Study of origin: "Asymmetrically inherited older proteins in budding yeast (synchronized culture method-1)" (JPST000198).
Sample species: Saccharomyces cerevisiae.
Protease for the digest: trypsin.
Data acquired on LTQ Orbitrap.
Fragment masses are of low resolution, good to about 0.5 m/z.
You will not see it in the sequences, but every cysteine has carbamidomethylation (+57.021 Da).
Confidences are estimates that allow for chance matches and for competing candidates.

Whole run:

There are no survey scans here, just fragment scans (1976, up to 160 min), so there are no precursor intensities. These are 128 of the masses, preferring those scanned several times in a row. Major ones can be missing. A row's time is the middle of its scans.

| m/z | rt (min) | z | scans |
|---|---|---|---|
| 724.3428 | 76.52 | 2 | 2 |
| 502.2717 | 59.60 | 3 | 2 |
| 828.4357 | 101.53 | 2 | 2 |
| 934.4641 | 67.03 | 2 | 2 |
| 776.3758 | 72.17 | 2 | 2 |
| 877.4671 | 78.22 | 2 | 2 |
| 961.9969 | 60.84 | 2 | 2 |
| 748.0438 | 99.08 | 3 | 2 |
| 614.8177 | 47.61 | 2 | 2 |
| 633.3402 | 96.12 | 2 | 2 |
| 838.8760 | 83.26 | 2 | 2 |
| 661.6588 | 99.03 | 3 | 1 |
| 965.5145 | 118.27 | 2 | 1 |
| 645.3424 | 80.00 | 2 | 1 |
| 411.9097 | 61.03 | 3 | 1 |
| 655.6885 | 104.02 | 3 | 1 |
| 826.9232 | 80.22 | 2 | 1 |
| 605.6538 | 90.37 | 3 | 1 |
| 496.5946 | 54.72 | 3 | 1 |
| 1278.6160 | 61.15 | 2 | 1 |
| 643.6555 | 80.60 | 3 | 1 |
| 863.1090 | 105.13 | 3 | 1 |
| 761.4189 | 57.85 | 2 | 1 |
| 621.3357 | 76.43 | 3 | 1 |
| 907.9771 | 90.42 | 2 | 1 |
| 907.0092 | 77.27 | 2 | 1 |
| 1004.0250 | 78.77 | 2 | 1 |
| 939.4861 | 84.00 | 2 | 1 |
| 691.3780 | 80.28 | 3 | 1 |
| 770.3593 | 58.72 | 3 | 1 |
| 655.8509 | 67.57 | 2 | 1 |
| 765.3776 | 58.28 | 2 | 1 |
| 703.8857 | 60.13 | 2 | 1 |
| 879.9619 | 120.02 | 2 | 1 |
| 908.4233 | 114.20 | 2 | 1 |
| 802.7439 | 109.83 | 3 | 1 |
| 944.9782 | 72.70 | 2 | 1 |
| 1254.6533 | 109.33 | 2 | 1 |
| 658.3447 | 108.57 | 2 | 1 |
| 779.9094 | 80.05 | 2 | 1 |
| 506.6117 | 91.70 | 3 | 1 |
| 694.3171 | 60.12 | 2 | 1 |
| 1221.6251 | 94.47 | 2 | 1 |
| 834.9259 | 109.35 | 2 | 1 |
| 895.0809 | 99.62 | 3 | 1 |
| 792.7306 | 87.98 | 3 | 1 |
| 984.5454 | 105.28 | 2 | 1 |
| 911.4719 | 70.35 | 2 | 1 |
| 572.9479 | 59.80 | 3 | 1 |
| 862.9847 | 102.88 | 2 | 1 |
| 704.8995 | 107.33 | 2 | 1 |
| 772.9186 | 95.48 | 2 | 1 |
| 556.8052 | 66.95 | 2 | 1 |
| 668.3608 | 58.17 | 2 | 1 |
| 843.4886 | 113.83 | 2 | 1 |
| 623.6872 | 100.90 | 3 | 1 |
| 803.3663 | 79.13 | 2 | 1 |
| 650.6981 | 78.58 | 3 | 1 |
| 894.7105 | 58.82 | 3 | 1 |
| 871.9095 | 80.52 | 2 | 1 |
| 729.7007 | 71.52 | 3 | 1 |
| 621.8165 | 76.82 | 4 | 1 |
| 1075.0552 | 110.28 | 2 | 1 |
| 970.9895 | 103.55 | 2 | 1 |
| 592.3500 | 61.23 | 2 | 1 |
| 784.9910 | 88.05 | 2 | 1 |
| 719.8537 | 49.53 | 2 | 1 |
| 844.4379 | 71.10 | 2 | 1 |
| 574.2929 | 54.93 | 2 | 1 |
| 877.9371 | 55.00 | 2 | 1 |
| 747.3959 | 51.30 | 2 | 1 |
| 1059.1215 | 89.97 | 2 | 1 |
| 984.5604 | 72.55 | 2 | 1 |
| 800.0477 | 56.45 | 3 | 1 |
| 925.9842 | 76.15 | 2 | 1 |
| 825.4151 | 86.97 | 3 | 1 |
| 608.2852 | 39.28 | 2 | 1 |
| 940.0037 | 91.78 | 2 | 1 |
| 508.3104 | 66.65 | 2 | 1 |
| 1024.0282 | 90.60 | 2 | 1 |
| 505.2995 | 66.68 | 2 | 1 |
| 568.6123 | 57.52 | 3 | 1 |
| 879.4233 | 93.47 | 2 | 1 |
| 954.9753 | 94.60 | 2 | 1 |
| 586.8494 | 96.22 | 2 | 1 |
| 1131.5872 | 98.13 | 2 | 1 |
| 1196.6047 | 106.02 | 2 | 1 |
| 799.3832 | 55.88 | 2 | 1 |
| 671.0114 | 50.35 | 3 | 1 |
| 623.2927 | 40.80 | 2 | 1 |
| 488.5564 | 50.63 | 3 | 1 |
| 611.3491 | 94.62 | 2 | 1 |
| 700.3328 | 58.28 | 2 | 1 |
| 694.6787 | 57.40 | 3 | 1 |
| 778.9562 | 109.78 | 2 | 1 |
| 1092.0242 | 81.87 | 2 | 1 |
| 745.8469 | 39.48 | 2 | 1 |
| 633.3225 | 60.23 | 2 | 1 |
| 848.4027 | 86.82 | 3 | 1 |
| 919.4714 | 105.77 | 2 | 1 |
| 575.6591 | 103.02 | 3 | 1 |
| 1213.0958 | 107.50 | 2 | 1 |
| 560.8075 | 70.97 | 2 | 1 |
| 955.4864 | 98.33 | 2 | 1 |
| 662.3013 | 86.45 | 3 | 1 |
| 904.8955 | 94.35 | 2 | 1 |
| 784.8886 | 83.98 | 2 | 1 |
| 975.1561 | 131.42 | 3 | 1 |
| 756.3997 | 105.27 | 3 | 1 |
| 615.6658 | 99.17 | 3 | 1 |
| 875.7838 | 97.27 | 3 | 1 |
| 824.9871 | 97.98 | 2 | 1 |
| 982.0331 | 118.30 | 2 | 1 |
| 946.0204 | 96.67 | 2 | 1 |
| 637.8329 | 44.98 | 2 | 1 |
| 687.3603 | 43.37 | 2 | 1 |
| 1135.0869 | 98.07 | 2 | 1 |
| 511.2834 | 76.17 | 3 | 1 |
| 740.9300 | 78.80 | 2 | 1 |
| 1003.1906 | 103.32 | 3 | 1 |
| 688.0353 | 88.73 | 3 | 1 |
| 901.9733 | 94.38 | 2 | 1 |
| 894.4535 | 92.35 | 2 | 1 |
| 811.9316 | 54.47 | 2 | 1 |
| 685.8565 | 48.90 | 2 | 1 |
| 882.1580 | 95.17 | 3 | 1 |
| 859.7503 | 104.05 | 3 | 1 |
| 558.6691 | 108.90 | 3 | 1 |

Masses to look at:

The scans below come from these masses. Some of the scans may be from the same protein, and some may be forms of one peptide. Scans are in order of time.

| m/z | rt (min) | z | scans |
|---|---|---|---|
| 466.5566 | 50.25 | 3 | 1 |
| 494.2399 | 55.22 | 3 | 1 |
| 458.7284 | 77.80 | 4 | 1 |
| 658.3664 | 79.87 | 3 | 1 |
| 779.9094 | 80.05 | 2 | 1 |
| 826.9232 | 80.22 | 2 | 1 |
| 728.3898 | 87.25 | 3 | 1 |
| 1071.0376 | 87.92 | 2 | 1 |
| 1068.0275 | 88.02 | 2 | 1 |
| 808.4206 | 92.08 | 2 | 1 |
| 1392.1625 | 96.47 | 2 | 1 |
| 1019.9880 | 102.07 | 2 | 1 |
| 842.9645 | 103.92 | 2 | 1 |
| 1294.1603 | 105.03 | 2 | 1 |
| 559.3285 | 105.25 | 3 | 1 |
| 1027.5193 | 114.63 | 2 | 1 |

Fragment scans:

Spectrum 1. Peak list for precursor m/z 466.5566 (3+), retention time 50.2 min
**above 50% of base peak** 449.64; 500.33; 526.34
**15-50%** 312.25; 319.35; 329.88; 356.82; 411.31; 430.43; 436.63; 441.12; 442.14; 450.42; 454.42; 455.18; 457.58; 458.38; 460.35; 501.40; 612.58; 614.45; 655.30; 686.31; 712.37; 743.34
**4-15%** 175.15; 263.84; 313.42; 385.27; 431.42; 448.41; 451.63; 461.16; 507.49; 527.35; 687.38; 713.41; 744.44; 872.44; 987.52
Peak labels:
175.15 y1 +R
312.25 y2 +H
411.31 y3 +V
526.34 y4 +D
263.84 y4^2
655.30 y5 +E
712.37 y6 +G
356.82 y6^2
449.64 y7^2 +W
507.49 y8^2 +D
385.27 b3 +RLD
500.33 b4 +D
686.31 b5 +W
743.34 b6 +G
872.44 b7 +E
436.63 b7^2
987.52 b8 +D
319.35 y5-18^2
612.58 b10^2 or y10-18^2
501.40 b4 13C
527.35 y4 13C
687.38 b5 13C
713.41 y6 13C
744.44 b6 13C
ID: RLDDWGEDVHR
Est. probability: 99%
From: Pyruvate kinase 2 (PYK2, P52489)

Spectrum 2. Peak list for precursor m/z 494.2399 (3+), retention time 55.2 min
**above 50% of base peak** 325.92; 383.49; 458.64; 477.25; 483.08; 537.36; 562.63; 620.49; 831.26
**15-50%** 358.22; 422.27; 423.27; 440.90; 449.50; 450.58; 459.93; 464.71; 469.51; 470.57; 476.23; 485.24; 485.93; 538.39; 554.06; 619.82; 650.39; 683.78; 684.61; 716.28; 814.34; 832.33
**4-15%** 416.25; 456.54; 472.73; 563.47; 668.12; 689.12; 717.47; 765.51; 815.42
Peak labels:
422.27 y3 +FKK
537.36 y4 +D
650.39 y5 +I
325.92 y5^2
765.51 y6 +D
383.49 y6^2
440.90 y7^2 +D
469.51 y8^2 +G
562.63 y9^2 +W
619.82 y10^2 +D
683.78 y11^2 +K
456.54 y11^3
358.22 b3 +NKD
716.28 b6 +WGD
831.26 b7 +D
416.25 b7^2
472.73 b8^2 +I
668.12 b11^2 +DFK
538.39 y4 13C
717.47 b6 13C
832.33 b7 13C
ID: NKDWGDDIDFKK
Est. probability: 99%
From: Protein phosphatase PP2A regulatory subunit B (CDC55, Q00362)

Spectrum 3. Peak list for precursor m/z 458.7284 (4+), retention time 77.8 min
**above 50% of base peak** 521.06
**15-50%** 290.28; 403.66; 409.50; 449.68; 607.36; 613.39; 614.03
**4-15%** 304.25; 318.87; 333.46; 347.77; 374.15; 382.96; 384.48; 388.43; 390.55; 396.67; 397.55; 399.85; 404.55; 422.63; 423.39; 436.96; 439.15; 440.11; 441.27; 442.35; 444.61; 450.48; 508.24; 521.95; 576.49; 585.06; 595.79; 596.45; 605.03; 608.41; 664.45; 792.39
Peak labels:
304.25 y2 +ER
441.27 y3 +H
399.85 y6^2 +DEL
521.06 y8^2 +LE
347.77 y8^3
585.06 y9^2 +Q
613.39 y10^2 +G
409.50 y10^3
508.24 b5
607.36 b6 +V
664.45 b7 +G
792.39 b8 +Q
396.67 b8^2
608.41 b6 13C
ID: AEHGLVGQLEDELHER
Est. probability: 90%
From: Protein BNI1 (BNI1, P41832)

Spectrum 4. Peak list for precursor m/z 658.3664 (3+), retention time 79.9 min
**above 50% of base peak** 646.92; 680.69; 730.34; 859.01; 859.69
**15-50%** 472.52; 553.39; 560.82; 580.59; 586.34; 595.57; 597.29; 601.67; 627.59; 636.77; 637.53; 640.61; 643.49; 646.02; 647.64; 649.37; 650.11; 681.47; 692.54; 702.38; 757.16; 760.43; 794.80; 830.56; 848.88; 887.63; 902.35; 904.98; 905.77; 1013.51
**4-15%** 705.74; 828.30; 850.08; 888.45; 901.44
Peak labels:
702.38 y6
830.56 y7 +K
472.52 y8^2 +L
580.59 y10^2 +SE
680.69 y12^2 +SI
730.34 y13^2 +V
794.80 y14^2 +E
859.01 y15^2 +E
901.44 b8
597.29 b5-17
586.34 a5
636.77 y11^2 or b11^2
ID: QKEEVSISELKEELAIK
Est. probability: 99%
From: Golgin IMH1 (IMH1, Q06704)

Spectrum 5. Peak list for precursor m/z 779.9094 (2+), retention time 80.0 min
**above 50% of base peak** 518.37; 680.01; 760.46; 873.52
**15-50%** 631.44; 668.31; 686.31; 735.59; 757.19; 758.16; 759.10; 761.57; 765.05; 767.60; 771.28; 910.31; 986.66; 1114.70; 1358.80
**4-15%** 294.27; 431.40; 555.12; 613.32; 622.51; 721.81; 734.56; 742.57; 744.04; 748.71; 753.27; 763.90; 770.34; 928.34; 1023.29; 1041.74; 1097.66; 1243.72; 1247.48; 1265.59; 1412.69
Peak labels:
294.27 y2 +FK
431.40 y3 +H
518.37 y4 +S
631.44 y5 +I
760.46 y6 +E
873.52 y7 +I
986.66 y8 +L
1114.70 y9 +Q
1243.72 y10 +E
622.51 y10^2
1358.80 y11 +D
680.01 y11^2
686.31 b6
1041.74 b9 +IEI
1265.59 b11 +SH
1412.69 b12 +F
1097.66 y9-17
668.31 b6-18
613.32 y5-18 or y10-18^2
771.28 precursor-18^2
761.57 y6 13C
ID: TVDEQLIEISHFK
Est. probability: 99%
From: 5-oxoprolinase (OXP1, P28273)

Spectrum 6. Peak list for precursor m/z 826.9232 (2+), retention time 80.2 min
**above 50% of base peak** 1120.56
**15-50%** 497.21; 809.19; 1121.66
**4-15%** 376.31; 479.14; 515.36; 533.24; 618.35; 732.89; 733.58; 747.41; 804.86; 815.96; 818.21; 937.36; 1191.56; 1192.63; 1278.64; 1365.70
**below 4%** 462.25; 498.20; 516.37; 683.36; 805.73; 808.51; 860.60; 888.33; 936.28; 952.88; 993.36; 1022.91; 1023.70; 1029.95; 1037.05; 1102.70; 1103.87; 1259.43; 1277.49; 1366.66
Peak labels:
376.31 y3 +TQK
618.35 y5 +EL
747.41 y6 +E
860.60 y7 +L
1120.56 y9 +PY
1191.56 y10 +A
1278.64 y11 +S
1365.70 y12 +S
683.36 y12^2
732.89 y13^2 +V
462.25 b5
533.24 b6 +A
1277.49 b12
1102.70 y9-18
515.36 b6-18
818.21 precursor-18^2
516.37 b6-18 13C
1121.66 y9 13C
1192.63 y10 13C
1366.66 y12 13C
ID: STVSSAPYLEELTQK
Est. probability: 99%
From: Protein BNI1 (BNI1, P41832)

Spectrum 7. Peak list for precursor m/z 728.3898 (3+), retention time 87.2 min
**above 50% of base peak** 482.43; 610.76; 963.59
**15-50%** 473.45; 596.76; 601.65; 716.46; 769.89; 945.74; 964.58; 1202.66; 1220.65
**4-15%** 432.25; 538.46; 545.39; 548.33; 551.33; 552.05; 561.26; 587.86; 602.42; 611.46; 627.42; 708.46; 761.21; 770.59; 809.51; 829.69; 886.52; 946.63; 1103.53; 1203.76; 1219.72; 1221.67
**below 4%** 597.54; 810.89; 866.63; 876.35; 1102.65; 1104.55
Peak labels:
473.45 y4
761.21 y13^2
708.46 y12-18^2
963.59 a8
596.76 y10^2 or b10^2
ID: YLCPESLKISENLYRGLK
Est. probability: 90%
From: Pantoate--beta-alanine ligase (PAN6, P40459)

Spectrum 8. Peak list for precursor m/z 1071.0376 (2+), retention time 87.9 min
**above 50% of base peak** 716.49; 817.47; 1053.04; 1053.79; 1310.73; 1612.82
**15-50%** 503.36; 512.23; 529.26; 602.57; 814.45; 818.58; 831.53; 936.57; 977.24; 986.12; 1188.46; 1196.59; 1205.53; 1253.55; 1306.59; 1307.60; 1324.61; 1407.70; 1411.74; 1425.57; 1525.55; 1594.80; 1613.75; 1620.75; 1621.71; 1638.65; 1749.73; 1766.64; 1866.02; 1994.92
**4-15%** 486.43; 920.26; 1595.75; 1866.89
Peak labels:
936.57 y8
1196.59 y10 +EM
1253.55 y11 +G
1310.73 y12 +G
1411.74 y13 +T
1612.82 y15 +SN
986.12 y18^2 +MNI
529.26 b5
831.53 b8 +SNT
1205.53 b12
1594.80 y15-18
977.24 y18-18^2
512.23 b5-17
814.45 b8-17
1188.46 b12-17
1613.75 y15 13C
ID: GIMNISNTGGEMLTNVQVEK(+6.02)
Est. probability: 90%
From: Assembly chaperone of RPL4 (ACL4, Q03771)

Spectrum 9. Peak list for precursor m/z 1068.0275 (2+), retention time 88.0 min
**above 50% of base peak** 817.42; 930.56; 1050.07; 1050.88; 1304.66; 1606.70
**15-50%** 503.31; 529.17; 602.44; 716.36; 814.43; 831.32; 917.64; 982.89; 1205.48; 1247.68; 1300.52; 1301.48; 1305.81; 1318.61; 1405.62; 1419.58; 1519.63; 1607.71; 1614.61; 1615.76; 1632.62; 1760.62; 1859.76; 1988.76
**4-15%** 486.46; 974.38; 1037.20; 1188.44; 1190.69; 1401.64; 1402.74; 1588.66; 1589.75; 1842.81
Against scan 8, the neutral mass is about 6.02 Da lighter. Shared peaks include that scan's b5, b8 and b12. Shifted by that mass: that scan's y8 to 930.56, y10 to 1190.69, y11 to 1247.68, y12 to 1304.66, y13 to 1405.62.
Peak labels:
503.31 y4
602.44 y5 +V
716.36 y6 +N
817.42 y7 +T
930.56 y8 +L
1190.69 y10 +EM
1247.68 y11 +G
1304.66 y12 +G
1405.62 y13 +T
1519.63 y14 +N
1606.70 y15 +S
917.64 y17^2 +NI
982.89 y18^2 +M
529.17 b5
831.32 b8 +SNT
1205.48 b12
1318.61 b13 +L
1419.58 b14 +T
1632.62 b16 +NV
1760.62 b17 +Q
1859.76 b18 +V
1988.76 b19 +E
1588.66 y15-18
1589.75 y15-17
814.43 b8-17
1188.44 b12-17
1300.52 b13-18
1301.48 b13-17
1401.64 b14-18
1614.61 b16-18
1615.76 b16-17
1842.81 b18-17
1305.81 y12 13C
1402.74 b14-18 13C
1607.71 y15 13C
ID: GIMNISNTGGEMLTNVQVEK
Est. probability: 99%
From: Assembly chaperone of RPL4 (ACL4, Q03771)

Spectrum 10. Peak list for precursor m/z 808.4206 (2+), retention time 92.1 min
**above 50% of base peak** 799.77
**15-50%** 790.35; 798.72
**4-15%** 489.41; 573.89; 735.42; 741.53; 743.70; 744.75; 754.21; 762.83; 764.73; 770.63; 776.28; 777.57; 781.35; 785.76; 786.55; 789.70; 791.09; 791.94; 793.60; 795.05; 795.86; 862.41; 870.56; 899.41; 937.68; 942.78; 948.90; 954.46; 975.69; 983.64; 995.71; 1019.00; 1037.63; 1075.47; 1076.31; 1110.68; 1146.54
Peak labels:
489.41 y4
741.53 y6 +HD
870.56 y7 +E
983.64 y8 +I
1146.54 y9 +Y
573.89 y9^2
995.71 b8-17
1110.68 b9-17
799.77 precursor-18^2
ID: QILDYIEHDLQTK
Est. probability: 99%
From: Serine/threonine-protein kinase TOR1 (TOR1, P35169)

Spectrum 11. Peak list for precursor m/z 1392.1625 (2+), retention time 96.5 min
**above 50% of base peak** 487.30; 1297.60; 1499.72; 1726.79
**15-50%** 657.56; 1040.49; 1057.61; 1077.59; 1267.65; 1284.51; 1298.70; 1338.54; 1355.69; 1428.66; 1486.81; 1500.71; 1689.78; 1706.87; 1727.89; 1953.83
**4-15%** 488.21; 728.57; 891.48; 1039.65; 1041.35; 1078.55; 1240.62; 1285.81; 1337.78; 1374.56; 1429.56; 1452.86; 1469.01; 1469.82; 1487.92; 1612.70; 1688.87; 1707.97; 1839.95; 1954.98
Peak labels:
487.30 y4
657.56 y6 +GI
728.57 y7 +A
891.48 y8 +Y
1077.59 y10 +GE
1240.62 y11 +Y
1297.60 y12 +G
1428.66 y13 +M
1499.72 y14 +A
1612.70 y15 +L
1726.79 y16 +N
1839.95 y17 +I
1953.83 y18 +N
1057.61 b10
1355.69 b13 +NLA
1486.81 b14 +M
1706.87 b16 +GY
1039.65 b10-18
1040.49 b10-17
1267.65 b12-17
1337.78 b13-18
1688.87 b16-18
1689.78 b16-17
488.21 y4 13C
1041.35 b10-17 13C
1078.55 y10 13C
1298.70 y12 13C
1429.56 y13 13C
1487.92 b14 13C
1500.71 y14 13C
1707.97 b16 13C
1727.89 y16 13C
1954.98 y18 13C
ID: GAATQCLQNINLAMGYGEYAGIPENK
Est. probability: 99%
From: Protein ARG5,6, mitochondrial (ARG5,6, Q01217)

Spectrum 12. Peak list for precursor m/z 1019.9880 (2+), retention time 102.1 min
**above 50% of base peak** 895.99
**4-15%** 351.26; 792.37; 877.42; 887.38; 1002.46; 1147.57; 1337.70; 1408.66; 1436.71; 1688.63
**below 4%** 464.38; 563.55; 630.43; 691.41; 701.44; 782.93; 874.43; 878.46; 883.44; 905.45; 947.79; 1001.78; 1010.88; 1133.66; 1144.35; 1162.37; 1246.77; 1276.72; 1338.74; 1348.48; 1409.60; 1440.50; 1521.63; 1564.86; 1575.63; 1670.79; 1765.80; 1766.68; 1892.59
Peak labels:
351.26 y3 +GFK
464.38 y4 +I
563.55 y5 +V
691.41 y6 +Q
877.42 y7 +W
1147.57 y10 +NGV
1276.72 y11 +E
1436.71 y12 +C
1564.86 y13 +Q
895.99 y15^2 +PE
1162.37 b10
1348.48 b11 +W
1575.63 b13 +QV
1688.63 b14 +I
1892.59 b16 +GF
874.43 b7-18
1144.35 b10-18
1670.79 b14-18
887.38 y15-18^2 or y15-17^2
1010.88 precursor-18^2
878.46 y7 13C
ID: FTPEQCENGVWQVIGFK
Est. probability: 99%
From: tRNA dimethylallyltransferase (MOD5, P07884)

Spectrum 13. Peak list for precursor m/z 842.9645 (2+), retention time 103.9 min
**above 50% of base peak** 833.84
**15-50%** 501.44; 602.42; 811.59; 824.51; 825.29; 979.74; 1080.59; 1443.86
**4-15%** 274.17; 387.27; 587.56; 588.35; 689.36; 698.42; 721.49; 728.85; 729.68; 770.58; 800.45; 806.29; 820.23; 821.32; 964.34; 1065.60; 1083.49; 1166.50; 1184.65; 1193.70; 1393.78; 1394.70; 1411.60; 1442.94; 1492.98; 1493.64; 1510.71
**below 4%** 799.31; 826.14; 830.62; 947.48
Peak labels:
721.49 y6
979.74 y8 +EE
1080.59 y9 +T
1193.70 y10 +I
1443.86 y12 +SY
964.34 b8
689.36 b6-17
947.48 b8-17
833.84 precursor-18^2
ID: QISYITEELTNIVR(+6.02)
Est. probability: 90%
From: Midasin (MDN1, Q12019)

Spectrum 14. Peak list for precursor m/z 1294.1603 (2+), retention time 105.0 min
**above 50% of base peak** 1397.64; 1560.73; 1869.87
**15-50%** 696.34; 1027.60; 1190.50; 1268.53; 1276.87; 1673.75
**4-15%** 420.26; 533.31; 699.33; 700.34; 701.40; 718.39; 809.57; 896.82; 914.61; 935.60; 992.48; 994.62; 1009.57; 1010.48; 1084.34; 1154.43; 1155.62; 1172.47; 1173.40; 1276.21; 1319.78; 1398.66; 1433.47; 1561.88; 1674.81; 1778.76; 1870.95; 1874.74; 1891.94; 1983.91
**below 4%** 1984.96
Peak labels:
420.26 y4
533.31 y5 +L
696.34 y6 +Y
809.57 y7 +L
994.62 y9 +NA
1154.43 y10 +C
1268.53 y11 +N
1397.64 y12 +E
699.33 y12^2
1560.73 y13 +Y
1673.75 y14 +L
1869.87 y16 +PV
935.60 y16^2
1983.91 y17 +N
992.48 y17^2
718.39 b6
914.61 b8 +PV
1027.60 b9 +L
1190.50 b10 +Y
1319.78 b11 +E
1433.47 b12 +N
1778.76 b15 +CNA
1891.94 b16 +L
701.40 b6-17
1009.57 b9-18
1172.47 b10-18
1874.74 b16-17
1155.62 y10 13C
1173.40 b10-18 13C
1398.66 y12 13C
1561.88 y13 13C
1674.81 y14 13C
1870.95 y16 13C
1984.96 y17 13C
ID: IFLETNPVLYENCNALYLSSVK
Est. probability: 99%
From: Serine/threonine-protein phosphatase 2A 56 kDa regulatory subunit delta isoform (RTS1, P38903)

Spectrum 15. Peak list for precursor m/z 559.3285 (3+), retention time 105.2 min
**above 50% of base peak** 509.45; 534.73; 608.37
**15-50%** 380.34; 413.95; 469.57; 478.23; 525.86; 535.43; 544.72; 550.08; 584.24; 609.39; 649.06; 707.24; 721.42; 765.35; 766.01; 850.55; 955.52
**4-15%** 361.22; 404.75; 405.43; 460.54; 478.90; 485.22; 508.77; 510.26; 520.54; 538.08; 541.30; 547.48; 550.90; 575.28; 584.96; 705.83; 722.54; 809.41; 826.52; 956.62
Peak labels:
380.34 y3 +NIK(+6.02)
509.45 y4 +E
721.42 y6 +VL
361.22 y6^2
955.52 b8
478.23 b8^2
584.24 b10^2 +VL
649.06 b11^2 +E
705.83 b12^2 +N
508.77 b13^3 +I
510.26 y4 13C
722.54 y6 13C
956.62 b8 13C
ID: R(+6.02)VK(+6.02)TDDEVVLENIK(+6.02)
Est. probability: 45%
Lower-ranked matches: R(+6.02)VK(+6.02)TDDEVLVENIK(+6.02) (5%)
Two adjacent residues could be the other way round.
From: ATP-dependent DNA helicase PIF1 (PIF1, P07271), if the peptide is right

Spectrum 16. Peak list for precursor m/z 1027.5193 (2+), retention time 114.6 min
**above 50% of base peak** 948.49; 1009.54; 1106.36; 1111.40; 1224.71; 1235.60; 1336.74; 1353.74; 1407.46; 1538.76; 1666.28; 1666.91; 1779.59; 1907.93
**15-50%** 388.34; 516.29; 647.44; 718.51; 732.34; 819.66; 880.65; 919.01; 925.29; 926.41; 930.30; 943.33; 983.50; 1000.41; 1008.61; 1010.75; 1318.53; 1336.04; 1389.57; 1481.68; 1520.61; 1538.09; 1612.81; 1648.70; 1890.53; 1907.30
Peak labels:
388.34 y3 +LQK
516.29 y4 +Q
647.44 y5 +M
718.51 y6 +A
819.66 y7 +T
948.49 y8 +E
1111.40 y9 +Y
1224.71 y10 +L
1353.74 y11 +E
1481.68 y12 +Q
1612.81 y13 +M
943.33 b8
1106.36 b9 +Y
1235.60 b10 +E
1336.74 b11 +T
1407.46 b12 +A
1538.76 b13 +M
1666.91 b14 +Q
1907.93 b16 +LQ
732.34 y12-18^2
925.29 b8-18
1318.53 b11-18
1520.61 b13-18
1648.70 b14-18
926.41 b8-18 13C
ID: SLLQMQELYETAMQLQK
Est. probability: 99%
From: 3-methyl-2-oxobutanoate hydroxymethyltransferase (ECM31, P38122)

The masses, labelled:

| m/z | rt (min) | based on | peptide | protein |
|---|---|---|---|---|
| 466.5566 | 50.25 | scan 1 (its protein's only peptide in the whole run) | RLDDWGEDVHR | PYK2 (rests on one peptide) |
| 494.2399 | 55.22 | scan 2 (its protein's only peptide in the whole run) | NKDWGDDIDFKK | CDC55 (rests on one peptide) |
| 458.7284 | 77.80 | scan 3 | AEHGLVGQLEDELHER | BNI1 |
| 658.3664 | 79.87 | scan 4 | QKEEVSISELKEELAIK | IMH1 |
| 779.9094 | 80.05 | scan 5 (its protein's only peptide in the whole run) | TVDEQLIEISHFK | OXP1 (rests on one peptide) |
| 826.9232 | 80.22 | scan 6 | STVSSAPYLEELTQK | BNI1 |
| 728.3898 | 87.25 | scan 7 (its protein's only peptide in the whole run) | YLCPESLKISENLYRGLK | PAN6 (rests on one peptide) |
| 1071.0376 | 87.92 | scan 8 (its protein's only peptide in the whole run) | GIMNISNTGGEMLTNVQVEK(+6.02) | ACL4 (rests on one peptide) |
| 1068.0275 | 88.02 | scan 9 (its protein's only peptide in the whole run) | GIMNISNTGGEMLTNVQVEK | ACL4 (rests on one peptide) |
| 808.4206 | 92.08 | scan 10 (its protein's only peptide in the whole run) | QILDYIEHDLQTK | TOR1 (rests on one peptide) |
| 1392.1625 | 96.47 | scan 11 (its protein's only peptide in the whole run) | GAATQCLQNINLAMGYGEYAGIPENK | ARG5,6 (rests on one peptide) |
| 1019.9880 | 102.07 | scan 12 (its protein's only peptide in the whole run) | FTPEQCENGVWQVIGFK | MOD5 (rests on one peptide) |
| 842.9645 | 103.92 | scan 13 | QISYITEELTNIVR(+6.02) | MDN1 |
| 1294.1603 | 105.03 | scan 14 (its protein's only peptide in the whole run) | IFLETNPVLYENCNALYLSSVK | RTS1 (rests on one peptide) |
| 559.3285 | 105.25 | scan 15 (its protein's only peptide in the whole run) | R(+6.02)VK(+6.02)TDDEVVLENIK(+6.02) (only a guess) | PIF1, if the peptide is right (rests on one peptide) |
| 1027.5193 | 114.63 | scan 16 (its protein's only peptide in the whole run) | SLLQMQELYETAMQLQK | ECM31 (rests on one peptide) |

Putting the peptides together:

- Scans 3 and 6: 2 peptides of Protein BNI1 (BNI1, P41832). These scans cover residues 748-763 and 1137-1151 of its 1953 residues.